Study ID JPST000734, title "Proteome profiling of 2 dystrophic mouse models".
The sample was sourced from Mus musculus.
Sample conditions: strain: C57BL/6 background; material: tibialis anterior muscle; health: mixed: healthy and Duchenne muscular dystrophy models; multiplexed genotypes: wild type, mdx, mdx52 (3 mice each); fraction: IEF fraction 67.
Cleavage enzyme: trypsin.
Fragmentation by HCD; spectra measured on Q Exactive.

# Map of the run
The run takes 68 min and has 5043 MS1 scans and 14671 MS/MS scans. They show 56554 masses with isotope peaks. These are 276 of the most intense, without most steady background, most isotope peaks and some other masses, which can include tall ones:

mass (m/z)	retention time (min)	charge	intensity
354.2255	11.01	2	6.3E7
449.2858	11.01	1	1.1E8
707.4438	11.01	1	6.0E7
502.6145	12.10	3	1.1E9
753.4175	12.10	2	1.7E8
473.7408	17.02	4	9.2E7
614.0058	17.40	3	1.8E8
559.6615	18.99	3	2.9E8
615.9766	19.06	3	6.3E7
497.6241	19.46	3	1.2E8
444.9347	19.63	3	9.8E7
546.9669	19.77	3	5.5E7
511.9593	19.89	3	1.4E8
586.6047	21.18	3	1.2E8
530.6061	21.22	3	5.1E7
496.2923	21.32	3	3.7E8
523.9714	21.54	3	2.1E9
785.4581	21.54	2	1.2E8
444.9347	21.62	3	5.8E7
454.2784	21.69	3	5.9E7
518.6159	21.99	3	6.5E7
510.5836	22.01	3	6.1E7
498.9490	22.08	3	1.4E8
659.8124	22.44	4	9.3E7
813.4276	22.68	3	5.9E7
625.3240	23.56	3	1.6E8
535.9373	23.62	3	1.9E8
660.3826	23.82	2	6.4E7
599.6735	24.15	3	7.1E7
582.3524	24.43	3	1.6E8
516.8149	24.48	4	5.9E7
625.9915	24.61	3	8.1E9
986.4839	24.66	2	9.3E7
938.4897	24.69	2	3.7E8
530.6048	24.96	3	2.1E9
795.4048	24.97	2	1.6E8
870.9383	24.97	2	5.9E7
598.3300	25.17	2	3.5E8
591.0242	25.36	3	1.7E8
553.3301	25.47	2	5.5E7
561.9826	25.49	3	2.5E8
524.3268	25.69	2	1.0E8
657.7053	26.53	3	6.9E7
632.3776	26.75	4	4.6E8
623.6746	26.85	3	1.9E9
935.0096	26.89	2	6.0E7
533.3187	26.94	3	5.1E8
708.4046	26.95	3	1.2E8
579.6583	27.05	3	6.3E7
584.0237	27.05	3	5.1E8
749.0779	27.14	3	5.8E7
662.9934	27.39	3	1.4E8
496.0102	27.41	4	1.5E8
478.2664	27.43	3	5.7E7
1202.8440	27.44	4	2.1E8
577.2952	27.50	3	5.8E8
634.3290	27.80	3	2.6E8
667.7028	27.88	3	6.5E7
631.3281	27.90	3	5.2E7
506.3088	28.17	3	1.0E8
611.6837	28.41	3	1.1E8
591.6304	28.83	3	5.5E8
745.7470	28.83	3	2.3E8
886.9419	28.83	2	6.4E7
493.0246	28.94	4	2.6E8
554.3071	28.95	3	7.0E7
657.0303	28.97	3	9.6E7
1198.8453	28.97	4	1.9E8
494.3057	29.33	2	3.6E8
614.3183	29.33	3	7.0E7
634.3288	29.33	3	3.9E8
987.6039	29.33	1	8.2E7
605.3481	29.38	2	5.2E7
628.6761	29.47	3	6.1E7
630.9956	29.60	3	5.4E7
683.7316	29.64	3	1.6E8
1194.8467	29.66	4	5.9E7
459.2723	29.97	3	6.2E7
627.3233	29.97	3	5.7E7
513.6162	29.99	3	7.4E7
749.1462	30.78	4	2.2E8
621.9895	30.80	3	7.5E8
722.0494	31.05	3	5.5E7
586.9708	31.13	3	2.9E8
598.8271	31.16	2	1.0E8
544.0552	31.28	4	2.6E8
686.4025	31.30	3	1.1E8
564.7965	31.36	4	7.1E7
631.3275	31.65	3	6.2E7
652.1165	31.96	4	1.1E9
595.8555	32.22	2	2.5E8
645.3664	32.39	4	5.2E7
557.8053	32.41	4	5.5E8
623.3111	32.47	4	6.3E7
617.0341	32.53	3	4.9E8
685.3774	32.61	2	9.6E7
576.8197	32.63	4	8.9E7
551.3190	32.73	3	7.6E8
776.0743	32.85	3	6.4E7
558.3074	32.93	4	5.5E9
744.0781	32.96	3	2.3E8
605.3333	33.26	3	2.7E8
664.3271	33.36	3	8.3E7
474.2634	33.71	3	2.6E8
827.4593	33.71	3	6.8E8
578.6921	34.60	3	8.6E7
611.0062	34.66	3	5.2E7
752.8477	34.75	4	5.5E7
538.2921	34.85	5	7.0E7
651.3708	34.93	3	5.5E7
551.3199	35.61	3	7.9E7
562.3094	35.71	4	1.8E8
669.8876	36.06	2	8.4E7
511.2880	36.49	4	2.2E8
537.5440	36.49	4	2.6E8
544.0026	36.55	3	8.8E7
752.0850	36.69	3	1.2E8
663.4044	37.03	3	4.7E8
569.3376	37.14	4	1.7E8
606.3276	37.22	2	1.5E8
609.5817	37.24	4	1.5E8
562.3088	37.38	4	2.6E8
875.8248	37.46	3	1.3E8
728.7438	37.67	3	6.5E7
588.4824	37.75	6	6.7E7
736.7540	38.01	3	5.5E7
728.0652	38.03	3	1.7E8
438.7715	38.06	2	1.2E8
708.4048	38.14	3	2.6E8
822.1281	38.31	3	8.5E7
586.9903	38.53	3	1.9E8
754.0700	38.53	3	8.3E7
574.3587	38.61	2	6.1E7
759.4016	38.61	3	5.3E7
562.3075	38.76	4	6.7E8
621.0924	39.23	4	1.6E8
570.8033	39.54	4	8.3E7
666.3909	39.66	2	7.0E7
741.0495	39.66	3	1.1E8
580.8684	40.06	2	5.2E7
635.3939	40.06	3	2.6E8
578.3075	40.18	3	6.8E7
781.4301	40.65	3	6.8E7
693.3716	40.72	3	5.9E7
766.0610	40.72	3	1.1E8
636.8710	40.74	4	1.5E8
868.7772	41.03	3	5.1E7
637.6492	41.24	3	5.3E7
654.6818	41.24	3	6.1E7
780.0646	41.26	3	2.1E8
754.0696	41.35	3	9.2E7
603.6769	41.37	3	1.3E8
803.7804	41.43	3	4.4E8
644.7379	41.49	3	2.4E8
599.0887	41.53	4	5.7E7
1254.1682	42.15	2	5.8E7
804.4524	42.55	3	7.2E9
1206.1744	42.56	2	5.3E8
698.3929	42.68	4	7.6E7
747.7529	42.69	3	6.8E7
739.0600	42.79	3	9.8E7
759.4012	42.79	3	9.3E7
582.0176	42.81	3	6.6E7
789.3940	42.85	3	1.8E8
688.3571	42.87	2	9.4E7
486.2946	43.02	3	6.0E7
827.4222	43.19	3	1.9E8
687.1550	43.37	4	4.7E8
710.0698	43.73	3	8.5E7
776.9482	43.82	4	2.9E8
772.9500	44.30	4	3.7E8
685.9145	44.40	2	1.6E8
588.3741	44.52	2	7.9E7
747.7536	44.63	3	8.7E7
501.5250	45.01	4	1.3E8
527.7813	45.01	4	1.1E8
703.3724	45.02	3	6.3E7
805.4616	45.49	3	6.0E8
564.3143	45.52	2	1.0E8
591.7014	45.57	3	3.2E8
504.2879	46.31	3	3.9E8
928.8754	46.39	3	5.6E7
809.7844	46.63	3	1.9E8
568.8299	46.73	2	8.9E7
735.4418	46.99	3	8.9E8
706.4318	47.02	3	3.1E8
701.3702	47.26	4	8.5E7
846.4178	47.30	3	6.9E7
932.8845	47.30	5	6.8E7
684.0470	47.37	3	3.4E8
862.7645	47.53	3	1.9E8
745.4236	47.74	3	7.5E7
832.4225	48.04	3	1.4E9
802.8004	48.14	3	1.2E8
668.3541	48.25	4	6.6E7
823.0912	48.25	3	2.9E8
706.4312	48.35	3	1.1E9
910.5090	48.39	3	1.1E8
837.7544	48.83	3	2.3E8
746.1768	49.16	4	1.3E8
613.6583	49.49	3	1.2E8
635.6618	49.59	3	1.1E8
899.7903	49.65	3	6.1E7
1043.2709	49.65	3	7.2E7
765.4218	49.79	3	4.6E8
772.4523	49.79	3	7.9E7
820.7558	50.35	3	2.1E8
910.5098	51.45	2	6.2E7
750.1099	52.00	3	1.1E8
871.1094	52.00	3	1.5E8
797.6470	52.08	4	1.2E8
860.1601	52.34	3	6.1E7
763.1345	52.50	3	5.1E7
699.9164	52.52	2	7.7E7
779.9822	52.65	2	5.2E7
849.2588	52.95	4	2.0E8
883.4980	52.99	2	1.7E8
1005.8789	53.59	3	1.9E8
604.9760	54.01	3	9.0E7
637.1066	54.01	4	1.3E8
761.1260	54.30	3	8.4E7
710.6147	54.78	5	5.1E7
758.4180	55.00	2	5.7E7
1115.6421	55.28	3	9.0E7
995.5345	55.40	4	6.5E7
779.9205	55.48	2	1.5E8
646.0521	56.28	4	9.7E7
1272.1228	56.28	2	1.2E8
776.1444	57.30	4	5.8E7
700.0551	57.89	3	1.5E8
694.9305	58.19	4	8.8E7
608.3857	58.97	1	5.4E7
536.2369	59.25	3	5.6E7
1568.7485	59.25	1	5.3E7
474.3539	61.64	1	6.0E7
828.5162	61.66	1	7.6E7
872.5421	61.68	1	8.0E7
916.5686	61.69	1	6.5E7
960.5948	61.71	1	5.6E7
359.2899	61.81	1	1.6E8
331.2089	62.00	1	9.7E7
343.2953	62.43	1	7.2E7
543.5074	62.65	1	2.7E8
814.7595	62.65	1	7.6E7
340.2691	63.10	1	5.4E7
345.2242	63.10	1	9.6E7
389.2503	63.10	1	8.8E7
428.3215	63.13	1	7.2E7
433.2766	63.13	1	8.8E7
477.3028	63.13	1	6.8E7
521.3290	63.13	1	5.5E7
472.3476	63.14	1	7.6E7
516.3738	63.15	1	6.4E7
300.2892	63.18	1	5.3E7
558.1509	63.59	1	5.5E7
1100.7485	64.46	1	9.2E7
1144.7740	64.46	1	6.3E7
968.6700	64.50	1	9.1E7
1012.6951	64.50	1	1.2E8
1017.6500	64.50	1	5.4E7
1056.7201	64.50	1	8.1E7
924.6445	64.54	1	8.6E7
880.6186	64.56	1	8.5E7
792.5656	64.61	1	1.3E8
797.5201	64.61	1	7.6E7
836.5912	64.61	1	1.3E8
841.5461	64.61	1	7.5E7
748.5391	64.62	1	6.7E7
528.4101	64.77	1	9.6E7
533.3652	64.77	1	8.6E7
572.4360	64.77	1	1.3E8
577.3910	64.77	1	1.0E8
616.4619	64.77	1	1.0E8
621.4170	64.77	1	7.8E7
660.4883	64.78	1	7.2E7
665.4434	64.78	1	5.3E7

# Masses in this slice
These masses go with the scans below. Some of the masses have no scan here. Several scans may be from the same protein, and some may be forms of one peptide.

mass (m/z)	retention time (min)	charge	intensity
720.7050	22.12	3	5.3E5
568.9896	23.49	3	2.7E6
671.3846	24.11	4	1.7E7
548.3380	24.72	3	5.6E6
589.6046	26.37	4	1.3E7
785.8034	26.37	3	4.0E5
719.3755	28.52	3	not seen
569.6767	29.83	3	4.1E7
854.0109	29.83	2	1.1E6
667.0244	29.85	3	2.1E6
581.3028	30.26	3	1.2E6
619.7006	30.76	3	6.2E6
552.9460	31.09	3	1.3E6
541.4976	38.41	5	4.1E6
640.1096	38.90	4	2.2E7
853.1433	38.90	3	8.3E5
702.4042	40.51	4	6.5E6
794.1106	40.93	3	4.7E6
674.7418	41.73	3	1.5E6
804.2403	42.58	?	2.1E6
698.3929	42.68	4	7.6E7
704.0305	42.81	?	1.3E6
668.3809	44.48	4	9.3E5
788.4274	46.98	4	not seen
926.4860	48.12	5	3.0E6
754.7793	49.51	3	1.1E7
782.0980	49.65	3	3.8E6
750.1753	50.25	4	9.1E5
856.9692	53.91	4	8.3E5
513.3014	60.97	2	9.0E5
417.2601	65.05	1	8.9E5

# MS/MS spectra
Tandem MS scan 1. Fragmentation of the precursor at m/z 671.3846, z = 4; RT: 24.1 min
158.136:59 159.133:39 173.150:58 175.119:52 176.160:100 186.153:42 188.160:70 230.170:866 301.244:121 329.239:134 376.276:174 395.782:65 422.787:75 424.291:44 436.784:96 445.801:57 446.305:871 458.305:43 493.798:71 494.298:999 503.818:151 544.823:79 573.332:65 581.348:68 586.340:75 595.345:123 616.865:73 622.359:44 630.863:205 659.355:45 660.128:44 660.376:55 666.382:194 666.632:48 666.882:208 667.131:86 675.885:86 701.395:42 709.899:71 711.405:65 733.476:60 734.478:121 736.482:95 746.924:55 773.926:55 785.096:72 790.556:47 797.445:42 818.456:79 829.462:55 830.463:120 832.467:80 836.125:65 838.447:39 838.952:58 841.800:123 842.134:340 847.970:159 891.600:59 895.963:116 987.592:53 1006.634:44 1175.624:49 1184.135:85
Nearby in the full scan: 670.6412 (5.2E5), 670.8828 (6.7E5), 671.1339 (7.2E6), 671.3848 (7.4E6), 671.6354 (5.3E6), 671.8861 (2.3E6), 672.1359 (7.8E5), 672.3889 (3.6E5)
Marked peaks:
376.276 → y1
790.556 → y3
395.782 → y3²⁺
891.600 → y4
446.305 → y4²⁺
1006.634 → y5
503.818 → y5²⁺
675.885 → y8²⁺
711.405 → y9²⁺
746.924 → y10²⁺
797.445 → y11²⁺
847.970 → y12²⁺
785.096 → y16³⁺
329.239 → b1
436.784 → b4²⁺
987.592 → b5
494.298 → b5²⁺
544.823 → b6²⁺
595.345 → b7²⁺
630.863 → b8²⁺
666.382 → b9²⁺
709.899 → b10²⁺
773.926 → b11²⁺
838.447 → b12²⁺
895.963 → b13²⁺
586.340 → b7-H2O²⁺
301.244 → a1
666.632 → precursor-H2O⁴⁺
666.882 → precursor-NH3⁴⁺
659.355 → int. GK[+229.1629]ED
230.170 → whole tag
667.131 → precursor-NH3⁴⁺ M+1
838.952 → b12²⁺ M+1
Rank 1: [+229.1629]-VGK[+229.1629]EDTTAASQEDTGK[+229.1629]K[+229.1629] picked at isotope +1 (confidence 0.90)

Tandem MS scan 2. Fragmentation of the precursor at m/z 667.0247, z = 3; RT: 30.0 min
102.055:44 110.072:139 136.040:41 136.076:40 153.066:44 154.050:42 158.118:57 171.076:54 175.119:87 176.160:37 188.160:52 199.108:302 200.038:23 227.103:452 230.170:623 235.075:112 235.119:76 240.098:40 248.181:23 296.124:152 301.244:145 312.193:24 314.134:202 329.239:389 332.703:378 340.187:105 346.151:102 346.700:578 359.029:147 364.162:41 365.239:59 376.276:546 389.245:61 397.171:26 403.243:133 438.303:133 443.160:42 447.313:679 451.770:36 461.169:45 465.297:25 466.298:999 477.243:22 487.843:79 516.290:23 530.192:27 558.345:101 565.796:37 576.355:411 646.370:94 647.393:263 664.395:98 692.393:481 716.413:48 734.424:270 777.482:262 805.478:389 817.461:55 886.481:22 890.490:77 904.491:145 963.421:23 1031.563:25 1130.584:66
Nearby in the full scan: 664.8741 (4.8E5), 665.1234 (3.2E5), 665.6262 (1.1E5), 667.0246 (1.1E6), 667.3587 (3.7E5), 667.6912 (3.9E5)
Marked peaks:
376.276 → y1
447.313 → y2
576.355 → y3
647.393 → y4
734.424 → y5
329.239 → b1
466.298 → b2
692.393 → b4
346.700 → b4²⁺
805.478 → b5
403.243 → b5²⁺
451.770 → b6²⁺
1031.563 → b7
516.290 → b7²⁺
558.345 → y3-H2O
716.413 → y5-H2O
817.461 → y6-CH4SO
904.491 → y7-CH4SO
1130.584 → y9-CH4SO
301.244 → a1
438.303 → a2
664.395 → a4
777.482 → a5
199.108 → int. PE-CO
227.103 → int. PE
235.075 → int. SM[+15.9949]
235.119 → int. HP
296.124 → int. PES-H2O
314.134 → int. PES
340.187 → int. PEI
346.151 → int. HPE-H2O
364.162 → int. HPE
461.169 → int. PESM[+15.9949]
477.243 → int. HPEI
102.055 → immonium E
110.072 → immonium H
230.170 → whole tag
Rank 1: [+229.1629]-VHPEIPESM[+15.9949]SAEAK[+229.1629] (confidence 0.99)
Protein: Mitogen-activated protein kinase kinase kinase 5 (Map3k5, O35099)

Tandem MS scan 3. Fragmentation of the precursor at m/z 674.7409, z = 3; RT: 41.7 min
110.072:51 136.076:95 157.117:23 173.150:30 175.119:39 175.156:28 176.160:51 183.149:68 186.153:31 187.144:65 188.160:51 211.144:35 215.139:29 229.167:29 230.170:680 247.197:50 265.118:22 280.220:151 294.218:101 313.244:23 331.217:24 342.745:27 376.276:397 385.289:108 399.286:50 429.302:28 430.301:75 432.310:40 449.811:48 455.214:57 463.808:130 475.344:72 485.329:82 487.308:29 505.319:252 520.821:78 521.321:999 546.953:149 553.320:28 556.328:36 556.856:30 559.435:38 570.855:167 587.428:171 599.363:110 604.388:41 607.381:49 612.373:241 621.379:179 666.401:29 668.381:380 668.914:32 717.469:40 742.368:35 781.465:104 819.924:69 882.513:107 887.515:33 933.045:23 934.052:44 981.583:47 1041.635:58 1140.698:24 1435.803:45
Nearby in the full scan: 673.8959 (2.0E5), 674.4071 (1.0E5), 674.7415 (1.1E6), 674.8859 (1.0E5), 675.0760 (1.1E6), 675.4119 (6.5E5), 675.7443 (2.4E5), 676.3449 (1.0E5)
Marked peaks:
376.276 → y1
505.319 → y2
668.381 → y3
781.465 → y4
882.513 → y5
981.583 → y6
587.428 → b1
294.218 → b1²⁺
342.745 → b2²⁺
399.286 → b3²⁺
463.808 → b4²⁺
1041.635 → b5
521.321 → b5²⁺
1140.698 → b6
570.855 → b6²⁺
621.379 → b7²⁺
487.308 → y2-H2O
612.373 → b7-H2O²⁺
668.914 → b8-H2O²⁺
559.435 → a1
183.149 → int. PI-CO
187.144 → int. TI-CO
211.144 → int. PI
215.139 → int. TI
455.214 → int. PIED
136.076 → immonium Y
230.170 → whole tag
Rank 1: [+229.1629]-K[+229.1629]PIEDVTIYEK[+229.1629] (confidence 0.99)
Protein: Titin (Ttn, A2ASS6)

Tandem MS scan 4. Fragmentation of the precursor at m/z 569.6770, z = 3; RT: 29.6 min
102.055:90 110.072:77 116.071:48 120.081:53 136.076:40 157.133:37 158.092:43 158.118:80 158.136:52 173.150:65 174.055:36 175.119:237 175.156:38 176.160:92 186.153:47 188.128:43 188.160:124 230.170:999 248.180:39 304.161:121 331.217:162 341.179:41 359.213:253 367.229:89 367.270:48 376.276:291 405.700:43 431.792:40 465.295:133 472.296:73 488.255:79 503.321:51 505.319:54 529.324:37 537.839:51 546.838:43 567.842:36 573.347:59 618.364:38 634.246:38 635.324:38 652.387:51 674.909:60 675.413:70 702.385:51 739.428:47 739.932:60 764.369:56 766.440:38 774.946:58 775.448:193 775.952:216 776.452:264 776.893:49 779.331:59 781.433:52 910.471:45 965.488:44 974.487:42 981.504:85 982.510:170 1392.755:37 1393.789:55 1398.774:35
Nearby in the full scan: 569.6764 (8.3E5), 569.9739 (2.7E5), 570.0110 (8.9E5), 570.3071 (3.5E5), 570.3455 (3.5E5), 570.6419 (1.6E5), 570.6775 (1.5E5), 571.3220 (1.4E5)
Marked peaks:
376.276 → y1
367.270 → y2²⁺
431.792 → y3²⁺
503.321 → y4²⁺
567.842 → y5²⁺
618.364 → y6²⁺
674.909 → y7²⁺
359.213 → b1
472.296 → b2
573.347 → b3
702.385 → b4
974.487 → b6
331.217 → a1
102.055 → immonium E
230.170 → whole tag
675.413 → y7²⁺ M+1
Rank 1: [+229.1629]-ELTEE[+14.0157]EK[+229.1629]K[+229.1629] (confidence 0.85) or [+229.1629]-ELTEEE[+14.0157]K[+229.1629]K[+229.1629] (confidence 0.05)
Too few site-determining ions to place the modification firmly.
Protein: Titin (Ttn, A2ASS6)

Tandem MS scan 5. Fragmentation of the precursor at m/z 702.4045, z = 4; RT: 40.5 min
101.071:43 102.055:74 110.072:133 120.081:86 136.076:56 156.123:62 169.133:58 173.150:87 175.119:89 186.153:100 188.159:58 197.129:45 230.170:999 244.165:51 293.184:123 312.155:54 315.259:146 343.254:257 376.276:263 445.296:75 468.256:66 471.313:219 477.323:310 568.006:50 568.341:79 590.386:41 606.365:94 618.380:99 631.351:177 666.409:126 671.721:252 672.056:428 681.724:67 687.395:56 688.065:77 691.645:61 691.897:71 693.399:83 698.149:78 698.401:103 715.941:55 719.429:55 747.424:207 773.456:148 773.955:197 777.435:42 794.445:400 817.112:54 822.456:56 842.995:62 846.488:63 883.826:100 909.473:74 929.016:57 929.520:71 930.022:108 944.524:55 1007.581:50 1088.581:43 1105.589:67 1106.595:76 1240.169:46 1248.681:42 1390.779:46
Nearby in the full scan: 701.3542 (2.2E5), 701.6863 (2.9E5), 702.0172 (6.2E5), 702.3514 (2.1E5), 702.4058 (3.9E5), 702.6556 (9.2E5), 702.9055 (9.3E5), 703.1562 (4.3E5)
Marked peaks:
376.276 → y1
477.323 → y2
606.365 → y3
693.399 → y4
794.445 → y5
909.473 → y6
1105.589 → y8
631.351 → y9²⁺
687.395 → y14³⁺
343.254 → b1
471.313 → b2
618.380 → b3
747.424 → b4
846.488 → b5
666.409 → b7²⁺
715.941 → b8²⁺
773.456 → b9²⁺
568.006 → b10³⁺
671.721 → b13³⁺
777.435 → b16³⁺
842.995 → b10-NH3²⁺
315.259 → a1
590.386 → a3
719.429 → a4
698.149 → precursor-NH3⁴⁺
169.133 → int. PV-CO
197.129 → int. PV
312.155 → int. PVD
468.256 → int. VDRP
101.071 → immonium Q
102.055 → immonium E
120.081 → immonium F
230.170 → whole tag
568.341 → b10³⁺ M+1
672.056 → b13³⁺ M+1
698.401 → precursor-NH3⁴⁺ M+1
773.955 → b9²⁺ M+1
1106.595 → y8 M+1
Rank 1: [+229.1629]-LQFEVQK[+229.1629]VDRPVDTSETK[+229.1629] (confidence 0.99)
Protein: Titin (Ttn, A2ASS6)

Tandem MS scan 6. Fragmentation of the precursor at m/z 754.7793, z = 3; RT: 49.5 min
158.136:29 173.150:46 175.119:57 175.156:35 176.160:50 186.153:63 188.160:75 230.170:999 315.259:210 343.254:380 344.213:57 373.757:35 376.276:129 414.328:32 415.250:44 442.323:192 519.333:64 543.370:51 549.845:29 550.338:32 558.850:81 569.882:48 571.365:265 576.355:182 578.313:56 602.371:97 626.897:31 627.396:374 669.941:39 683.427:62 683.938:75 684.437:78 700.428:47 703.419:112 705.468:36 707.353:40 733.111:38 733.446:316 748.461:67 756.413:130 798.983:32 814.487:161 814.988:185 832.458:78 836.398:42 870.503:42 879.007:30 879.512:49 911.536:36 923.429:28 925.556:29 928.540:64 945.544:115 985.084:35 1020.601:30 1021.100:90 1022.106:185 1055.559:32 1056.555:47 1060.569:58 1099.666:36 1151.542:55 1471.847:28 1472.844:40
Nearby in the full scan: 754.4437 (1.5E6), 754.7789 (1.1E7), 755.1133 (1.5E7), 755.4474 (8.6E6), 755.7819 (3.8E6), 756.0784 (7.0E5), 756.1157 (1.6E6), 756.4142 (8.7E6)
Marked peaks:
376.276 → y1
519.333 → y2
343.254 → b1
442.323 → b2
571.365 → b3
569.882 → b6²⁺
627.396 → b7²⁺
683.938 → b8²⁺
748.461 → b9²⁺
798.983 → b10²⁺
602.371 → y3-CH4SO
703.419 → y4-CH4SO
832.458 → y5-CH4SO
945.544 → y6-CH4SO
1060.569 → y7-CH4SO
315.259 → a1
414.328 → a2
543.370 → a3
733.446 → precursor-CH4SO³⁺
683.427 → int. PLK[+229.1629]D
925.556 → int. PLK[+229.1629]DIE
230.170 → whole tag
684.437 → b8²⁺ M+1
Rank 1: [+229.1629]-IVEPLK[+229.1629]DIETM[+15.9949]E[+14.0157]K[+229.1629] (confidence 0.90)
Protein: Titin (Ttn, A2ASS6)

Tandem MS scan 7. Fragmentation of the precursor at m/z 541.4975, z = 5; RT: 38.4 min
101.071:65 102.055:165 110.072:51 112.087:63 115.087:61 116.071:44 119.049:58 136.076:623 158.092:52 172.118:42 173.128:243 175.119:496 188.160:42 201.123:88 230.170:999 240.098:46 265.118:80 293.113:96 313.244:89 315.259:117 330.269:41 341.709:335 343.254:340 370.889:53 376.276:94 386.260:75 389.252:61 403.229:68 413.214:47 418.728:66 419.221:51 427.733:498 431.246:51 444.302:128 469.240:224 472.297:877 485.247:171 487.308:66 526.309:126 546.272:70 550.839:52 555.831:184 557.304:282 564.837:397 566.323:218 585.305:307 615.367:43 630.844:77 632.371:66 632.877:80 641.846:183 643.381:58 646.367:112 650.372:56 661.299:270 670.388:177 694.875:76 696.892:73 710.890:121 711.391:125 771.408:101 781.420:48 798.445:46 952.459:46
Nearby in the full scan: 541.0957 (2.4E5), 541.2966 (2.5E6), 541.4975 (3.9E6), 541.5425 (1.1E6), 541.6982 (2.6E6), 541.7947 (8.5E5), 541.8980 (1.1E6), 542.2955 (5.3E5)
Marked peaks:
175.119 → y1
389.252 → y3
526.309 → y4
341.709 → y5²⁺
427.733 → y7²⁺
485.247 → y8²⁺
585.305 → y10²⁺
641.846 → y11²⁺
343.254 → b1
472.297 → b2
771.408 → b5
564.837 → b6²⁺
646.367 → b7²⁺
710.890 → b8²⁺
158.092 → y1-NH3
418.728 → y7-H2O²⁺
419.221 → y7-NH3²⁺
952.459 → y8-NH3
555.831 → b6-H2O²⁺
315.259 → a1
444.302 → a2
173.128 → int. IS-CO
201.123 → int. IS
265.118 → int. YE-CO
293.113 → int. YE
650.372 → int. K[+229.1629]YE
102.055 → immonium E
110.072 → immonium H
112.087 → immonium R-NH3
136.076 → immonium Y
230.170 → whole tag
711.391 → b8²⁺ M+1
Rank 1: [+229.1629]-LEPSN[+0.9840]K[+229.1629]YEISIDGDRHTLR picked at isotope +1 (confidence 0.90)
Protein: Titin (Ttn, A2ASS6)

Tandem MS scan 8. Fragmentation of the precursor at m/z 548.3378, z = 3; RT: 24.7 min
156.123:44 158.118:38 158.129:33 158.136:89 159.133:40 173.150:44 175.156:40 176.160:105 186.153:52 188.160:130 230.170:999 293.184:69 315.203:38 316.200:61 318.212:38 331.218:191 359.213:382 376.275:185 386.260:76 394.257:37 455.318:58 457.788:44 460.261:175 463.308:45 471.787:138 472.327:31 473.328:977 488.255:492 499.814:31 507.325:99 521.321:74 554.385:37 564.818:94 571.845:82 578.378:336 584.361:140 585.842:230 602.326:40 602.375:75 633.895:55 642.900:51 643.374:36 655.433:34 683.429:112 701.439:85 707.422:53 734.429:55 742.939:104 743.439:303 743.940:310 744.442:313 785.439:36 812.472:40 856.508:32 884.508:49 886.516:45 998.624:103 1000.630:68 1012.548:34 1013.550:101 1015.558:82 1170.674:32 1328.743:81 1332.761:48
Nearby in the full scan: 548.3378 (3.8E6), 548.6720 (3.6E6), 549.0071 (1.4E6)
Marked peaks:
376.275 → y1
473.328 → y2
602.375 → y3
701.439 → y4
578.378 → y6²⁺
642.900 → y7²⁺
359.213 → b1
488.255 → b2
471.787 → b4²⁺
521.321 → b5²⁺
1170.674 → b6
585.842 → b6²⁺
455.318 → y2-H2O
584.361 → y3-H2O
683.429 → y4-H2O
633.895 → y7-H2O²⁺
331.218 → a1
460.261 → a2
554.385 → int. PK[+229.1629]V
230.170 → whole tag
Rank 1: [+229.1629]-EEPK[+229.1629]VEPK[+229.1629] (confidence 0.99)
Protein: Titin (Ttn, A2ASS6)

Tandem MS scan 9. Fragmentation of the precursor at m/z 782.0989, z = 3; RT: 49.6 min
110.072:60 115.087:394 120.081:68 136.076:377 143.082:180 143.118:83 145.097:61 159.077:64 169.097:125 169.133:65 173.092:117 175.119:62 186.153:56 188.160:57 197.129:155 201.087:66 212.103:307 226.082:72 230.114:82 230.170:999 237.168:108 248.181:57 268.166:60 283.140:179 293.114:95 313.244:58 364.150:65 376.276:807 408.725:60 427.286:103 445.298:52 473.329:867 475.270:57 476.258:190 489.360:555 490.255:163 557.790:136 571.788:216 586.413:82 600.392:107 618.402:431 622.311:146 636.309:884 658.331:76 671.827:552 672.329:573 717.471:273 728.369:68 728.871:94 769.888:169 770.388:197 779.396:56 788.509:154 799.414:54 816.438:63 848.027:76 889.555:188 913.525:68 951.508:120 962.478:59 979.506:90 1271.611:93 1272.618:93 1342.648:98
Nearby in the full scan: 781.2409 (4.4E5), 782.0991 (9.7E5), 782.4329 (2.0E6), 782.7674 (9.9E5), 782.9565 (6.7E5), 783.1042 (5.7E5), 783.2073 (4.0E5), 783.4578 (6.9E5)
Marked peaks:
376.276 → y1
489.360 → y2
618.402 → y3
717.471 → y4
788.509 → y5
889.555 → y6
816.438 → b5
408.725 → b5²⁺
979.506 → b6
490.255 → b6²⁺
571.788 → b7²⁺
1271.611 → b8
636.309 → b8²⁺
1342.648 → b9
671.827 → b9²⁺
728.369 → b10²⁺
600.392 → y3-H2O
799.414 → b5-NH3
962.478 → b6-NH3
769.888 → b11-H2O²⁺
951.508 → a6
145.097 → int. TA-CO
173.092 → int. TA
201.087 → int. E[+14.0157]G
293.114 → int. YE
364.150 → int. E[+14.0157]GY
136.076 → immonium Y
230.170 → whole tag
672.329 → b9²⁺ M+1
728.871 → b10²⁺ M+1
770.388 → b11-H2O²⁺ M+1
1272.618 → b8 M+1
Rank 1: [+229.1629]-RTEE[+14.0157]GYYEAITAVELK[+229.1629] (confidence 0.40) or [+229.1629]-RTE[+14.0157]EGYYEAITAVELK[+229.1629] (confidence 0.40)
Too few site-determining ions to place the modification firmly.
Protein: Titin (Ttn, A2ASS6)

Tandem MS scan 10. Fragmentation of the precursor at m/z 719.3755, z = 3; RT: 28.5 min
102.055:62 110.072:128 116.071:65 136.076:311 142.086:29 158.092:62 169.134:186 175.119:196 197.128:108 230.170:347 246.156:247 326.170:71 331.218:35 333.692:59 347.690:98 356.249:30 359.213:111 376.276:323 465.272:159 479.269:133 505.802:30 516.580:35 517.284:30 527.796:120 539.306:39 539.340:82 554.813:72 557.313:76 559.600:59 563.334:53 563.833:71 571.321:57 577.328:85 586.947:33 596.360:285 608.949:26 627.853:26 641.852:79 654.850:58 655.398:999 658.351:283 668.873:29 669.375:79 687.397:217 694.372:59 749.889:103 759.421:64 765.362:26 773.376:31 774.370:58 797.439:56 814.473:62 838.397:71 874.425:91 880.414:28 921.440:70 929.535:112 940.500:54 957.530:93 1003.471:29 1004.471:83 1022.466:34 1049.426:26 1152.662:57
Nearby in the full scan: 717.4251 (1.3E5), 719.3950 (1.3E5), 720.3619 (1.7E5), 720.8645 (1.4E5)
Marked peaks:
175.119 → y1
246.156 → y2
571.321 → y5
658.351 → y6
773.376 → y7
874.425 → y8
1003.471 → y9
814.473 → b6
957.530 → b7
479.269 → b7²⁺
527.796 → b8²⁺
577.328 → b9²⁺
641.852 → b10²⁺
749.889 → b12²⁺
158.092 → y1-NH3
797.439 → b6-NH3
940.500 → b7-NH3
929.535 → a7
326.170 → int. PVE
102.055 → immonium E
230.170 → whole tag
Rank 1: [+229.1629]-NRVGTGE[+14.0157]PVETDSPVEAR (confidence 0.90)
Protein: Titin (Ttn, A2ASS6)

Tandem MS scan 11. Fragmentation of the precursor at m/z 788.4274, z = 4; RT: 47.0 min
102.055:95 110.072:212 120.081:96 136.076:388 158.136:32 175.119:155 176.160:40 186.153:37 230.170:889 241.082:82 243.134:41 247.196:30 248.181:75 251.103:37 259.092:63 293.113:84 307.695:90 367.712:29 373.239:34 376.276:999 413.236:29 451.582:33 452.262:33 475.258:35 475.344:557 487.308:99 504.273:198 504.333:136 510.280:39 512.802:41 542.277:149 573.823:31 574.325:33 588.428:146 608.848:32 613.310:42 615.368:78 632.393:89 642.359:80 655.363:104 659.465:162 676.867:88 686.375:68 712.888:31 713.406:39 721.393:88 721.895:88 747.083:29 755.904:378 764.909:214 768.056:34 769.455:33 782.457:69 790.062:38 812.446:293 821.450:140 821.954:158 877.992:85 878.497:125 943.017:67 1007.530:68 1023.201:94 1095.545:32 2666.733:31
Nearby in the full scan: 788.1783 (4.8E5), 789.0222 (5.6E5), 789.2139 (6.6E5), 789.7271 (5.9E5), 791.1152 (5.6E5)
Marked peaks:
376.276 → y1
475.344 → y2
588.428 → y3
659.465 → y4
512.802 → b5²⁺
642.359 → b8²⁺
721.393 → b10²⁺
764.909 → b11²⁺
510.280 → b11³⁺
821.450 → b12²⁺
877.992 → b13²⁺
676.867 → b9-H2O²⁺
755.904 → b11-H2O²⁺
812.446 → b12-H2O²⁺
241.082 → int. EE-H2O
243.134 → int. LE
259.092 → int. EE
293.113 → int. YE
413.236 → int. EALV
102.055 → immonium E
110.072 → immonium H
136.076 → immonium Y
230.170 → whole tag
721.895 → b10²⁺ M+1
821.954 → b12²⁺ M+1
878.497 → b13²⁺ M+1
Rank 1: [+229.1629]-NK[+229.1629]HGETSASASLLEEADYEALVK[+229.1629] picked at isotope +1 (confidence 0.90)
Protein: Titin (Ttn, A2ASS6)

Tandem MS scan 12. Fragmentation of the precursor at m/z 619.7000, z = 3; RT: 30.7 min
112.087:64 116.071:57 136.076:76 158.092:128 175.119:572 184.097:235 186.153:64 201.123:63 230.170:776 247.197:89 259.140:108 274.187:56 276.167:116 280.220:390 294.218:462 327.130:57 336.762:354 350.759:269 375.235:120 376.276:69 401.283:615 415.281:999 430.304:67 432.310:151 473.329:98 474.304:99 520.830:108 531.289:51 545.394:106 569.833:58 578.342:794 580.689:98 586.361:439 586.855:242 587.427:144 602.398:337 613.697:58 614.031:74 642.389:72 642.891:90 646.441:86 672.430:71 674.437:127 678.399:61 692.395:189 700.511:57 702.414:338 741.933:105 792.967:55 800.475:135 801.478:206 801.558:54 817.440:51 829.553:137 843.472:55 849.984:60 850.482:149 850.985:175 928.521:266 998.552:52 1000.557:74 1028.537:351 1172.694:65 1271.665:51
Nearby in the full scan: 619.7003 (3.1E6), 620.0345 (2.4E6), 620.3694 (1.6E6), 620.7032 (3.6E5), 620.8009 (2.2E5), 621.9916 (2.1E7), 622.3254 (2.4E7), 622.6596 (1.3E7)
Marked peaks:
175.119 → y1
276.167 → y2
375.235 → y3
474.304 → y4
702.414 → y5
817.440 → y6
1028.537 → y8
587.427 → b1
294.218 → b1²⁺
700.511 → b2
350.759 → b2²⁺
829.553 → b3
415.281 → b3²⁺
520.830 → b5²⁺
578.342 → b6²⁺
692.395 → b7²⁺
741.933 → b8²⁺
158.092 → y1-NH3
259.140 → y2-NH3
569.833 → b6-NH3²⁺
801.558 → a3
613.697 → precursor-H2O³⁺
201.123 → int. VT
327.130 → int. PND
112.087 → immonium R-NH3
230.170 → whole tag
614.031 → precursor-H2O³⁺ M+1
Rank 1: [+229.1629]-K[+229.1629]LEPNDK[+100.0160]VVTR (confidence 0.90)
Protein: Titin (Ttn, A2ASS6)

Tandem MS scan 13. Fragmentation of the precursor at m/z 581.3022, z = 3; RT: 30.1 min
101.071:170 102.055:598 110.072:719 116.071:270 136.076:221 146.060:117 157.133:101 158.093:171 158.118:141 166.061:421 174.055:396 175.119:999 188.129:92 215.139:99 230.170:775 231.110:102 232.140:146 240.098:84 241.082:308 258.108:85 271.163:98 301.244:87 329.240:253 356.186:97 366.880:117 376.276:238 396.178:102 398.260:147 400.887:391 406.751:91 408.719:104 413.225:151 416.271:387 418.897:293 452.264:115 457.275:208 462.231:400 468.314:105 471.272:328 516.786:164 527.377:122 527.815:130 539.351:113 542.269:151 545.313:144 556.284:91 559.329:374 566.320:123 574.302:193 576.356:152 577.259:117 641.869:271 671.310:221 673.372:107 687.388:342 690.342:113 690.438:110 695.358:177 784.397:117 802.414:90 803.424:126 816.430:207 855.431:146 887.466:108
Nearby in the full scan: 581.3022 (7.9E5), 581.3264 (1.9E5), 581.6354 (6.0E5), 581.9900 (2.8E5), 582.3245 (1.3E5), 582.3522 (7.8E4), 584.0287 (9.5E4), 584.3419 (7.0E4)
Marked peaks:
175.119 → y1
413.225 → y3
542.269 → y4
671.310 → y5
784.397 → y6
855.431 → y7
329.240 → b1
416.271 → b2
559.329 → b3
687.388 → b4
816.430 → b5
887.466 → b6
158.093 → y1-NH3
398.260 → b2-H2O
301.244 → a1
101.071 → immonium Q
102.055 → immonium E
110.072 → immonium H
230.170 → whole tag
Rank 1: [+229.1629]-VSE[+14.0157]QEAALEETHR (confidence 0.65) or [+229.1629]-VSEQE[+14.0157]AALEETHR (confidence 0.25)
Too few site-determining ions to place the modification firmly.
Protein: Dystrophin (Dmd, P11531)

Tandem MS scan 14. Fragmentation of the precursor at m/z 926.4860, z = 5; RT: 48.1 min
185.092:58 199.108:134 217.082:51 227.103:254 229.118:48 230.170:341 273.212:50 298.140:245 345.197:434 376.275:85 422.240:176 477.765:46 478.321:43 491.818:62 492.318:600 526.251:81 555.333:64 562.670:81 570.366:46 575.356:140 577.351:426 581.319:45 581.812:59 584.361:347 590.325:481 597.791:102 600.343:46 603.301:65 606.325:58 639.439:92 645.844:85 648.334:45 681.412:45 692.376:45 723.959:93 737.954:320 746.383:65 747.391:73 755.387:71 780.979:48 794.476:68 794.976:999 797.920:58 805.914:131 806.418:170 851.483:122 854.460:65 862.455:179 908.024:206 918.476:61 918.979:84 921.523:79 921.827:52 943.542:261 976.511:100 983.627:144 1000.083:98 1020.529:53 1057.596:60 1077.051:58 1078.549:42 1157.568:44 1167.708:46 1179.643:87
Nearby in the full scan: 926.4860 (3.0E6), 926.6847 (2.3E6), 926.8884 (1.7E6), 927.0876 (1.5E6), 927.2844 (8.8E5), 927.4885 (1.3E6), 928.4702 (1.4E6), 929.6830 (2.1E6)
Marked peaks:
376.275 → y1
577.351 → y4
692.376 → y5
1179.643 → y9
590.325 → y9²⁺
755.387 → y11²⁺
805.914 → y12²⁺
862.455 → y13²⁺
976.511 → y15²⁺
1077.051 → y17²⁺
345.197 → b1
555.333 → b3
983.627 → b5
492.318 → b5²⁺
1167.708 → b7
584.361 → b7²⁺
681.412 → b9²⁺
737.954 → b10²⁺
794.976 → b11²⁺
908.024 → b13²⁺
943.542 → b14²⁺
1000.083 → b15²⁺
1057.596 → b16²⁺
581.319 → y9-H2O²⁺
581.812 → y9-NH3²⁺
645.844 → y10-NH3²⁺
746.383 → y11-H2O²⁺
575.356 → b7-H2O²⁺
185.092 → int. PS
199.108 → int. PE-CO
217.082 → int. DT
227.103 → int. PE
229.118 → int. ID
298.140 → int. PEA
422.240 → int. PPIN
526.251 → int. PEAID
603.301 → int. PPRHD
606.325 → int. PSPPIN
639.439 → int. PIAK[+229.1629]
648.334 → int. PPINPE
230.170 → whole tag
806.418 → y12²⁺ M+1
Rank 1: [+229.1629]-DPIAK[+229.1629]PSPPINPEAIDTTC[+57.0215]NSVELTW[+15.9949]QPPRHDGGSK[+229.1629] (confidence 0.65)
Protein: Titin (Ttn, A2ASS6), if the peptide is right

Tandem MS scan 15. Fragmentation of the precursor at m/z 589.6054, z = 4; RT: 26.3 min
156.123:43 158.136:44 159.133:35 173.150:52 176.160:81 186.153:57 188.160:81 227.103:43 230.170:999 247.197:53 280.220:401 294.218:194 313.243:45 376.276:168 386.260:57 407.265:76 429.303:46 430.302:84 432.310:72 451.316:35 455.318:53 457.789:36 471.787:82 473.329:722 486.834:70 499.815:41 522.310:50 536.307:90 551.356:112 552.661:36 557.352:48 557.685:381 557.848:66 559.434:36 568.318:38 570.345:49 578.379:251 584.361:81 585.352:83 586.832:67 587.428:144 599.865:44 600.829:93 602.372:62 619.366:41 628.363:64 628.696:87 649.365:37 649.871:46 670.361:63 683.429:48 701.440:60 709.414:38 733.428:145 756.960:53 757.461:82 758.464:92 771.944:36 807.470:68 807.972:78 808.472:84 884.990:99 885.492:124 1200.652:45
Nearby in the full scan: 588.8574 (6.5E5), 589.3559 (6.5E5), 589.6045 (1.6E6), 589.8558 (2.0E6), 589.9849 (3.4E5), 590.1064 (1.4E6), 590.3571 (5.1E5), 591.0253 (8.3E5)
Relative to scan 8, the neutral mass is about 712.40 Da heavier. Recurring here: that scan's y1, y2, y3, y4 and y6²⁺. Shifted by that mass: that scan's b2 to 1200.652 (b6 here).
Marked peaks:
376.276 → y1
473.329 → y2
602.372 → y3
701.440 → y4
578.379 → y6²⁺
771.944 → y9²⁺
884.990 → y11²⁺
587.428 → b1
294.218 → b1²⁺
407.265 → b3²⁺
471.787 → b4²⁺
536.307 → b5²⁺
1200.652 → b6
600.829 → b6²⁺
585.352 → b9³⁺
628.363 → b10³⁺
455.318 → y2-H2O
584.361 → y3-H2O
683.429 → y4-H2O
559.434 → a1
230.170 → whole tag
628.696 → b10³⁺ M+1
885.492 → y11²⁺ M+1
Rank 1: [+229.1629]-K[+229.1629]PEEEEPK[+229.1629]VEPK[+229.1629] (confidence 0.99)
Protein: Titin (Ttn, A2ASS6)

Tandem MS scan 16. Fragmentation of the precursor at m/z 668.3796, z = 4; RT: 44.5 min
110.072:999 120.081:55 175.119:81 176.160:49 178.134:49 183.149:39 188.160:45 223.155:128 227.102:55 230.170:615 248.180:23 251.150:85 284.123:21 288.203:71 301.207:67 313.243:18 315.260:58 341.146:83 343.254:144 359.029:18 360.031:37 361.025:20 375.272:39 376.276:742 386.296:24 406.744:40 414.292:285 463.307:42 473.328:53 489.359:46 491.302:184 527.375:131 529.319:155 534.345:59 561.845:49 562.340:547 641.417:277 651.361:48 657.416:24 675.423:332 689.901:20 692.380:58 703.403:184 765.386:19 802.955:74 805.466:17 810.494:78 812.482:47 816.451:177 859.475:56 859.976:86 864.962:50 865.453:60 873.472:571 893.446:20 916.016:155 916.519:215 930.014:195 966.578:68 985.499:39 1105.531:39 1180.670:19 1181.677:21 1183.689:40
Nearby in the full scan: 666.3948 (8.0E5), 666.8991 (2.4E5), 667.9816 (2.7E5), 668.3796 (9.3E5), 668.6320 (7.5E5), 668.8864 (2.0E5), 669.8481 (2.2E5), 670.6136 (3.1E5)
Marked peaks:
376.276 → y1
491.302 → y2
562.340 → y3
675.423 → y4
812.482 → y5
406.744 → y5²⁺
343.254 → b1
414.292 → b2
527.375 → b3
641.417 → b4
966.578 → b7
561.845 → b8²⁺
703.403 → b11²⁺
816.451 → b13²⁺
873.472 → b14²⁺
930.014 → b15²⁺
657.416 → y4-H2O
864.962 → b14-NH3²⁺
315.260 → a1
386.296 → a2
223.155 → int. LH-CO
227.102 → int. EP
251.150 → int. LH
284.123 → int. PGE
341.146 → int. PEN
110.072 → immonium H
230.170 → whole tag
Rank 1: [+229.1629]-LAINPIDRPGEPENLHIADK[+229.1629] (confidence 0.99)
Protein: Titin (Ttn, A2ASS6)

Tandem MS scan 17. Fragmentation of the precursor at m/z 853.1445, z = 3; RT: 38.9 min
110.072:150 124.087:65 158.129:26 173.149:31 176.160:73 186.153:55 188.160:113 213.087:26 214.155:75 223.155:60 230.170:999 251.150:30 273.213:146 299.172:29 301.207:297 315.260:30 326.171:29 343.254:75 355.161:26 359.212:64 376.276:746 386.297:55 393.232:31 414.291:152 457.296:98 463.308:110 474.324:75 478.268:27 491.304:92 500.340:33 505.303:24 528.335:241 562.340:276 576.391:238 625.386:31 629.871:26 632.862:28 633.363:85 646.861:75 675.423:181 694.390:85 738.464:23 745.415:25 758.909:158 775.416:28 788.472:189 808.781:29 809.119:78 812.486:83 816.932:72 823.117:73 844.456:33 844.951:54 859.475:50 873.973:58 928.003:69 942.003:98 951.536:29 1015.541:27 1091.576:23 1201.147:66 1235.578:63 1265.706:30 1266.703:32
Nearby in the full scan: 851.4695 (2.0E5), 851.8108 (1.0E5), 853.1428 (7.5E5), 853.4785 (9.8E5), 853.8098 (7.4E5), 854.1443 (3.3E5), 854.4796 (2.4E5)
Against scan 16, the neutral mass is about 113.08 Da lighter. Shared peaks include scan 16's y1, y2, y3, y4 and y5. Shifted by that mass, divided by the ion's charge: scan 16's b2 to 301.207 (b1 here), b3 to 414.291 (b2 here), b4 to 528.335 (b3 here), b8²⁺ to 505.303 (b7²⁺ here), b11²⁺ to 646.861 (b10²⁺ here).
Marked peaks:
376.276 → y1
491.304 → y2
562.340 → y3
675.423 → y4
812.486 → y5
1265.706 → y9
1015.541 → y16²⁺
301.207 → b1
414.291 → b2
528.335 → b3
625.386 → b4
738.464 → b5
505.303 → b7²⁺
646.861 → b10²⁺
816.932 → b13²⁺
942.003 → b15²⁺
1091.576 → b18²⁺
844.456 → y13-NH3²⁺
273.213 → a1
386.297 → a2
500.340 → a3
223.155 → int. LH-CO
251.150 → int. LH
326.171 → int. PID
110.072 → immonium H
230.170 → whole tag
844.951 → y13-NH3²⁺ M+1
1266.703 → y9 M+1
Rank 1: [+229.1629]-AINPIDRPGEPENLHIADK[+229.1629] (confidence 0.99)
Protein: Titin (Ttn, A2ASS6)

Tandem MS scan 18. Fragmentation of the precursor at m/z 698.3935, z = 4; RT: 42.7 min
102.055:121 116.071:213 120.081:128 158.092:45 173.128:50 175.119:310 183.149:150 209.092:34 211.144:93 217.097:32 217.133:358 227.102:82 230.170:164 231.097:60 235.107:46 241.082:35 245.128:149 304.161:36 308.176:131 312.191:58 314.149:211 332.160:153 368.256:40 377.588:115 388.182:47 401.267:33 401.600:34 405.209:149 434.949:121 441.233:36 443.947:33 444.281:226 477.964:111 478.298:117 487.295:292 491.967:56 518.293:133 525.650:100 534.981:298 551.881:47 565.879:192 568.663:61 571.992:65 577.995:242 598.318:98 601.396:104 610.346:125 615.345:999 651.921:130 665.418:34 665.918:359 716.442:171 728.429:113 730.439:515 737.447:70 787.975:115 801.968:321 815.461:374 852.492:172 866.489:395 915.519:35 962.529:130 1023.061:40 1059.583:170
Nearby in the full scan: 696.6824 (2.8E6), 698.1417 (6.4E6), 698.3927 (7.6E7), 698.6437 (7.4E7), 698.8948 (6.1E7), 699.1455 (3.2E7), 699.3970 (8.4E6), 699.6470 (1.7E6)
Marked peaks:
175.119 → y1
304.161 → y2
405.209 → y3
518.293 → y4
615.345 → y5
308.176 → y5²⁺
728.429 → y6
815.461 → y7
962.529 → y8
1059.583 → y9
565.879 → b4²⁺
377.588 → b4³⁺
601.396 → b5²⁺
401.267 → b5³⁺
665.918 → b6²⁺
444.281 → b6³⁺
730.439 → b7²⁺
487.295 → b7³⁺
801.968 → b8²⁺
534.981 → b8³⁺
866.489 → b9²⁺
577.995 → b9³⁺
610.346 → b10³⁺
158.092 → y1-NH3
388.182 → y3-NH3
598.318 → y5-NH3
1023.061 → b12-H2O²⁺
183.149 → int. LP-CO
209.092 → int. EP-H2O
211.144 → int. LP
217.097 → int. FS-H2O
217.133 → int. PF-CO
227.102 → int. EP
231.097 → int. TE
235.107 → int. FS
245.128 → int. PF
312.191 → int. PLT
314.149 → int. PFS-H2O
332.160 → int. PFS
441.233 → int. PLTE
102.055 → immonium E
120.081 → immonium F
230.170 → whole tag
401.600 → b5³⁺ M+1
Rank 1: [+229.1629]-K[+229.1629]K[+229.1629]GEAEEE[+14.0157]EPFSLPLTER (confidence 0.55) or [+229.1629]-K[+229.1629]K[+229.1629]GEAEE[+14.0157]EEPFSLPLTER (confidence 0.30)
Too few site-determining ions to place the modification firmly.
Protein: Titin (Ttn, A2ASS6)

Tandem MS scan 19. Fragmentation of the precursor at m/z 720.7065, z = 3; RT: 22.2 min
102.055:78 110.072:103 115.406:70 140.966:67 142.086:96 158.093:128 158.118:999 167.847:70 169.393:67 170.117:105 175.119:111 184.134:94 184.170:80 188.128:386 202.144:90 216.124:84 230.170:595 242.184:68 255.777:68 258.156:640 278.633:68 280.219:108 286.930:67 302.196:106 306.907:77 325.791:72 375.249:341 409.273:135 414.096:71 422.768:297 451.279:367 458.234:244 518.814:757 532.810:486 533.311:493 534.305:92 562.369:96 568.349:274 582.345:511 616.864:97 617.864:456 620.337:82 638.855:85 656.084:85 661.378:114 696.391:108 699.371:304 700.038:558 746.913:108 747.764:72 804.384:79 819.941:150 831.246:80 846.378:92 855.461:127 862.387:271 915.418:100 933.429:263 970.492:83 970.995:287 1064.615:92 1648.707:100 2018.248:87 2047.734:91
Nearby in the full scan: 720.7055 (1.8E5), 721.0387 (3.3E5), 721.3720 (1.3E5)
Marked peaks:
175.119 → y1
422.768 → b3²⁺
451.279 → b4²⁺
1064.615 → b5
532.810 → b5²⁺
582.345 → b6²⁺
617.864 → b7²⁺
661.378 → b8²⁺
819.941 → b11²⁺
855.461 → b12²⁺
158.093 → y1-NH3
258.156 → y2-CH4SO
458.234 → y4-CH4SO
862.387 → y8-CH4SO
933.429 → y9-CH4SO
746.913 → b10-NH3²⁺
699.371 → precursor-CH4SO³⁺
102.055 → immonium E
230.170 → whole tag
533.311 → b5²⁺ M+1
Rank 1: [+229.1629]-K[+229.1629]QEGYVASSTEAEM[+15.9949]R (confidence 0.99)
Protein: Titin (Ttn, A2ASS6)

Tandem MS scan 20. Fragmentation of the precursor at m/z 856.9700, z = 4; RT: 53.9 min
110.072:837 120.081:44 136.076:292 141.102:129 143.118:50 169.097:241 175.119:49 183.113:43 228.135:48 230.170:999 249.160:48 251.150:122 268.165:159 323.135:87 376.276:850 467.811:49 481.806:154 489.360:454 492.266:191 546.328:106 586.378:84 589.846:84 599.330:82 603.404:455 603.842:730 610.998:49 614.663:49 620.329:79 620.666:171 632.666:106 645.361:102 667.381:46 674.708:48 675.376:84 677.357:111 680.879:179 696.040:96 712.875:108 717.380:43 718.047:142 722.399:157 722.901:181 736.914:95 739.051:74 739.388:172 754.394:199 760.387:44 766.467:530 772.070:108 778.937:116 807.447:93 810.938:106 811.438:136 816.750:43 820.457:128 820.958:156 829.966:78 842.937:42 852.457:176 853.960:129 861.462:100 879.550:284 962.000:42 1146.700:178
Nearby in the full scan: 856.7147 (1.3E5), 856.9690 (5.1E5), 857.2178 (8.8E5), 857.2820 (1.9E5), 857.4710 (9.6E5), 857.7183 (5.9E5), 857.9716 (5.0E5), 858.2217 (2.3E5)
Marked peaks:
376.276 → y1
489.360 → y2
603.404 → y3
766.467 → y4
879.550 → y5
1146.700 → y8
492.266 → b2
481.806 → b4²⁺
546.328 → b5²⁺
603.842 → b6²⁺
677.357 → b7²⁺
712.875 → b8²⁺
842.937 → b10²⁺
962.000 → b12²⁺
760.387 → b15³⁺
586.378 → y3-NH3
852.457 → precursor-H2O⁴⁺
141.102 → int. PA-CO
169.097 → int. PA
228.135 → int. LN
251.150 → int. HL
268.165 → int. PAV
110.072 → immonium H
120.081 → immonium F
136.076 → immonium Y
230.170 → whole tag
Rank 1: [+229.1629]-FDK[+229.1629]IEDM[+15.9949]AM[+15.9949]LTHLNEPAVLYNLK[+229.1629] (confidence 0.99)
Protein: Myosin-3 (Myh3, P13541)

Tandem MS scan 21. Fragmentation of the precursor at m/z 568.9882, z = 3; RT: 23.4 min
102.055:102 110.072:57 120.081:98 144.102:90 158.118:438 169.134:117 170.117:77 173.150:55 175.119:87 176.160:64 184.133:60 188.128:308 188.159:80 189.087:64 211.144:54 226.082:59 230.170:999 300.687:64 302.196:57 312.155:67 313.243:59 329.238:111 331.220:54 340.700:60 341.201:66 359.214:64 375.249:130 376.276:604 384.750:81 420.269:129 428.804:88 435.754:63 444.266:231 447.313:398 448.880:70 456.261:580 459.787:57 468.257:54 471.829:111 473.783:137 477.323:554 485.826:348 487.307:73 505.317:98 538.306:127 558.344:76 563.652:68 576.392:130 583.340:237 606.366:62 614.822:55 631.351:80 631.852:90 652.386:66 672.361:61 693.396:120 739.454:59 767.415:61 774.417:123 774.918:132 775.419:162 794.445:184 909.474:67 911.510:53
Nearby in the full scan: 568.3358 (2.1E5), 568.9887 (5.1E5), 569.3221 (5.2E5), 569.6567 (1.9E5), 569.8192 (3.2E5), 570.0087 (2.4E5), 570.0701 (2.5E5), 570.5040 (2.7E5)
Compared with scan 5, this peptide measures about 1101.65 Da lighter. Recurring here: that scan's y1, y2, y3, y4, y5, y6 and y9²⁺.
Marked peaks:
376.276 → y1
477.323 → y2
606.366 → y3
693.396 → y4
794.445 → y5
909.474 → y6
631.351 → y9²⁺
329.238 → b1
444.266 → b2
300.687 → b3²⁺
911.510 → b6
456.261 → b6²⁺
614.822 → b9²⁺
583.340 → b3-NH3
340.700 → b4-NH3²⁺
312.155 → int. PVD
468.257 → int. DRPV
102.055 → immonium E
230.170 → whole tag
631.852 → y9²⁺ M+1
Rank 1: [+229.1629]-VDRPVDTSETK[+229.1629] (confidence 0.99)
Protein: Titin (Ttn, A2ASS6)

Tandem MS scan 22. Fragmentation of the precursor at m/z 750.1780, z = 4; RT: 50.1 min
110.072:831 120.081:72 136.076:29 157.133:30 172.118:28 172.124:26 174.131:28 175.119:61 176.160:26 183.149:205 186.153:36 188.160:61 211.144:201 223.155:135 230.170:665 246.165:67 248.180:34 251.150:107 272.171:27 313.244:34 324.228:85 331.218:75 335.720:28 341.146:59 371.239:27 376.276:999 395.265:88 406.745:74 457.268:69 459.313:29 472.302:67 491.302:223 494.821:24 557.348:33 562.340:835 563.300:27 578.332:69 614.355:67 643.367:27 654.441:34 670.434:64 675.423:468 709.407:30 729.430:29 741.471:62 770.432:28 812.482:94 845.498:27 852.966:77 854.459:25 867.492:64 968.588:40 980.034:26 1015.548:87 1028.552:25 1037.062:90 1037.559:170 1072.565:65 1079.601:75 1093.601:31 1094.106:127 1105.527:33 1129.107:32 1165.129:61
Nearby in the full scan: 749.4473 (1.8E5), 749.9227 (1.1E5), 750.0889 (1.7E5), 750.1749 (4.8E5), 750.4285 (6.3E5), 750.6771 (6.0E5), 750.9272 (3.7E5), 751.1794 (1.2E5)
Relative to scan 16, this peptide measures about 327.19 Da heavier. The peaks in common include that scan's y1, y2, y3, y4, y5 and y5²⁺. Moved by the same mass, divided by the ion's charge: that scan's b1 to 670.434 (b4 here), b2 to 741.471 (b5 here), b13²⁺ to 980.034 (b16²⁺ here), b14²⁺ to 1037.062 (b17²⁺ here), b15²⁺ to 1093.601 (b18²⁺ here).
Marked peaks:
376.276 → y1
491.302 → y2
562.340 → y3
675.423 → y4
812.482 → y5
406.745 → y5²⁺
852.966 → y13²⁺
1015.548 → y16²⁺
1072.565 → y17²⁺
1129.107 → y18²⁺
331.218 → b1
557.348 → b3
670.434 → b4
741.471 → b5
980.034 → b16²⁺
1037.062 → b17²⁺
1093.601 → b18²⁺
1028.552 → b17-NH3²⁺
183.149 → int. PI-CO
211.144 → int. PI
223.155 → int. LH-CO
251.150 → int. LH
341.146 → int. PEN
110.072 → immonium H
230.170 → whole tag
1037.559 → b17²⁺ M+1
Rank 1: [+229.1629]-TP[+15.9949]ILAINPIDRPGEPENLHIADK[+229.1629] (confidence 0.75)
Protein: Titin (Ttn, A2ASS6), if the peptide is right

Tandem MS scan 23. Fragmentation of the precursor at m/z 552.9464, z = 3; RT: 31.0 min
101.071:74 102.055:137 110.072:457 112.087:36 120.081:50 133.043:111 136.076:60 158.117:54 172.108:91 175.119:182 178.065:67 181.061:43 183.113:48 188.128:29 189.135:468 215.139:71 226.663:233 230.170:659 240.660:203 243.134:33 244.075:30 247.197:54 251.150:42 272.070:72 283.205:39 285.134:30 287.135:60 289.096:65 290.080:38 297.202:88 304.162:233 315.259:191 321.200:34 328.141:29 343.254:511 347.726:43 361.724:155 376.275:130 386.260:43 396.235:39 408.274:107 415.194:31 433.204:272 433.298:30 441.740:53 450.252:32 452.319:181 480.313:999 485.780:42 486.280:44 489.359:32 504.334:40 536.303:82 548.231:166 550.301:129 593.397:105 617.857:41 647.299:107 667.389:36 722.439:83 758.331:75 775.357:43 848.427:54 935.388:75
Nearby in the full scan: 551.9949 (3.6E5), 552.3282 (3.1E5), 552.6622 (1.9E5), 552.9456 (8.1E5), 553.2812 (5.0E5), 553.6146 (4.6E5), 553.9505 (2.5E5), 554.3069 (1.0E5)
Marked peaks:
189.135 → y1
304.162 → y2
433.204 → y3
548.231 → y4
647.299 → y5
775.357 → y6
935.388 → y7
343.254 → b1
480.313 → b2
240.660 → b2²⁺
593.397 → b3
297.202 → b3²⁺
722.439 → b4
361.724 → b4²⁺
441.740 → b5²⁺
172.108 → y1-NH3
287.135 → y2-NH3
415.194 → y3-H2O
758.331 → y6-NH3
315.259 → a1
452.319 → a2
215.139 → int. LE-CO
243.134 → int. LE
251.150 → int. HL
272.070 → int. EC[+57.0215]-H2O
289.096 → int. C[+57.0215]Q
290.080 → int. EC[+57.0215]
101.071 → immonium Q
102.055 → immonium E
110.072 → immonium H
133.043 → immonium C(cam)
230.170 → whole tag
Rank 1: [+229.1629]-IHLEC[+57.0215]QVDEDR[+14.0157] (confidence 0.65) or [+229.1629]-IHLEC[+57.0215]QVDED[+14.0157]R (confidence 0.25)
Too few site-determining ions to place the modification firmly.
Protein: Titin (Ttn, A2ASS6)

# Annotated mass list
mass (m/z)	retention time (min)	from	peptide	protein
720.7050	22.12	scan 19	[+229.1629]-K[+229.1629]QEGYVASSTEAEM[+15.9949]R	Ttn
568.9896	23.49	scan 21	[+229.1629]-VDRPVDTSETK[+229.1629]	Ttn
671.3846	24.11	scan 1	[+229.1629]-VGK[+229.1629]EDTTAASQEDTGK[+229.1629]K[+229.1629] picked at isotope +1	-
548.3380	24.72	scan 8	[+229.1629]-EEPK[+229.1629]VEPK[+229.1629]	Ttn
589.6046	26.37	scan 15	[+229.1629]-K[+229.1629]PEEEEPK[+229.1629]VEPK[+229.1629]	Ttn
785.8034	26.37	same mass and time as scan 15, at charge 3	[+229.1629]-K[+229.1629]PEEEEPK[+229.1629]VEPK[+229.1629]	Ttn
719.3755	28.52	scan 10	[+229.1629]-NRVGTGE[+14.0157]PVETDSPVEAR	Ttn
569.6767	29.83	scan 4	[+229.1629]-ELTEE[+14.0157]EK[+229.1629]K[+229.1629] (site uncertain)	Ttn
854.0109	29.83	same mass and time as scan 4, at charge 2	[+229.1629]-ELTEE[+14.0157]EK[+229.1629]K[+229.1629] (site uncertain)	Ttn
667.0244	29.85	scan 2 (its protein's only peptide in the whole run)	[+229.1629]-VHPEIPESM[+15.9949]SAEAK[+229.1629]	Map3k5 (rests on one peptide)
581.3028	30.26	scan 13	[+229.1629]-VSE[+14.0157]QEAALEETHR (site uncertain)	Dmd
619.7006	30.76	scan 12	[+229.1629]-K[+229.1629]LEPNDK[+100.0160]VVTR	Ttn
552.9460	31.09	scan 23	[+229.1629]-IHLEC[+57.0215]QVDEDR[+14.0157] (site uncertain)	Ttn
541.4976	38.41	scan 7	[+229.1629]-LEPSN[+0.9840]K[+229.1629]YEISIDGDRHTLR picked at isotope +1	Ttn
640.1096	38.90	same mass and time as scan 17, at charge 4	[+229.1629]-AINPIDRPGEPENLHIADK[+229.1629]	Ttn
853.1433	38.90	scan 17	[+229.1629]-AINPIDRPGEPENLHIADK[+229.1629]	Ttn
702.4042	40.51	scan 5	[+229.1629]-LQFEVQK[+229.1629]VDRPVDTSETK[+229.1629]	Ttn
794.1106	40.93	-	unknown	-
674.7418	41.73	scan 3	[+229.1629]-K[+229.1629]PIEDVTIYEK[+229.1629]	Ttn
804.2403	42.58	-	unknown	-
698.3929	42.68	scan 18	[+229.1629]-K[+229.1629]K[+229.1629]GEAEEE[+14.0157]EPFSLPLTER (site uncertain)	Ttn
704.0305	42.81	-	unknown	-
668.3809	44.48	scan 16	[+229.1629]-LAINPIDRPGEPENLHIADK[+229.1629]	Ttn
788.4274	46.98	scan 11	[+229.1629]-NK[+229.1629]HGETSASASLLEEADYEALVK[+229.1629] picked at isotope +1	Ttn
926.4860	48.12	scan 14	[+229.1629]-DPIAK[+229.1629]PSPPINPEAIDTTC[+57.0215]NSVELTW[+15.9949]QPPRHDGGSK[+229.1629] (uncertain)	Ttn, if the peptide is right
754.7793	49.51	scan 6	[+229.1629]-IVEPLK[+229.1629]DIETM[+15.9949]E[+14.0157]K[+229.1629]	Ttn
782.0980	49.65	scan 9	[+229.1629]-RTEE[+14.0157]GYYEAITAVELK[+229.1629] (site uncertain)	Ttn
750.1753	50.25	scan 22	[+229.1629]-TP[+15.9949]ILAINPIDRPGEPENLHIADK[+229.1629] (uncertain)	Ttn, if the peptide is right
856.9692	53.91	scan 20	[+229.1629]-FDK[+229.1629]IEDM[+15.9949]AM[+15.9949]LTHLNEPAVLYNLK[+229.1629]	Myh3
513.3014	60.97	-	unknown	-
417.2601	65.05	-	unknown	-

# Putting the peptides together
- Scans 3, 4, 5, 6, 7, 8, 9, 10, 11, 12, 15, 16, 17, 18, 19, 21 and 23: 17 peptides of Titin (Ttn, A2ASS6). These scans cover residues 345-359, 1162-1184, 1963-1980, 2010-2025, 2050-2057, 4549-4559, 9585-9603, 12747-12758, 13190-13200, 14023-14033, 14525-14537, 14957-14974, 16525-16542 and 19882-19901 of its 35213 residues. Scans 14 and 22 may belong here too.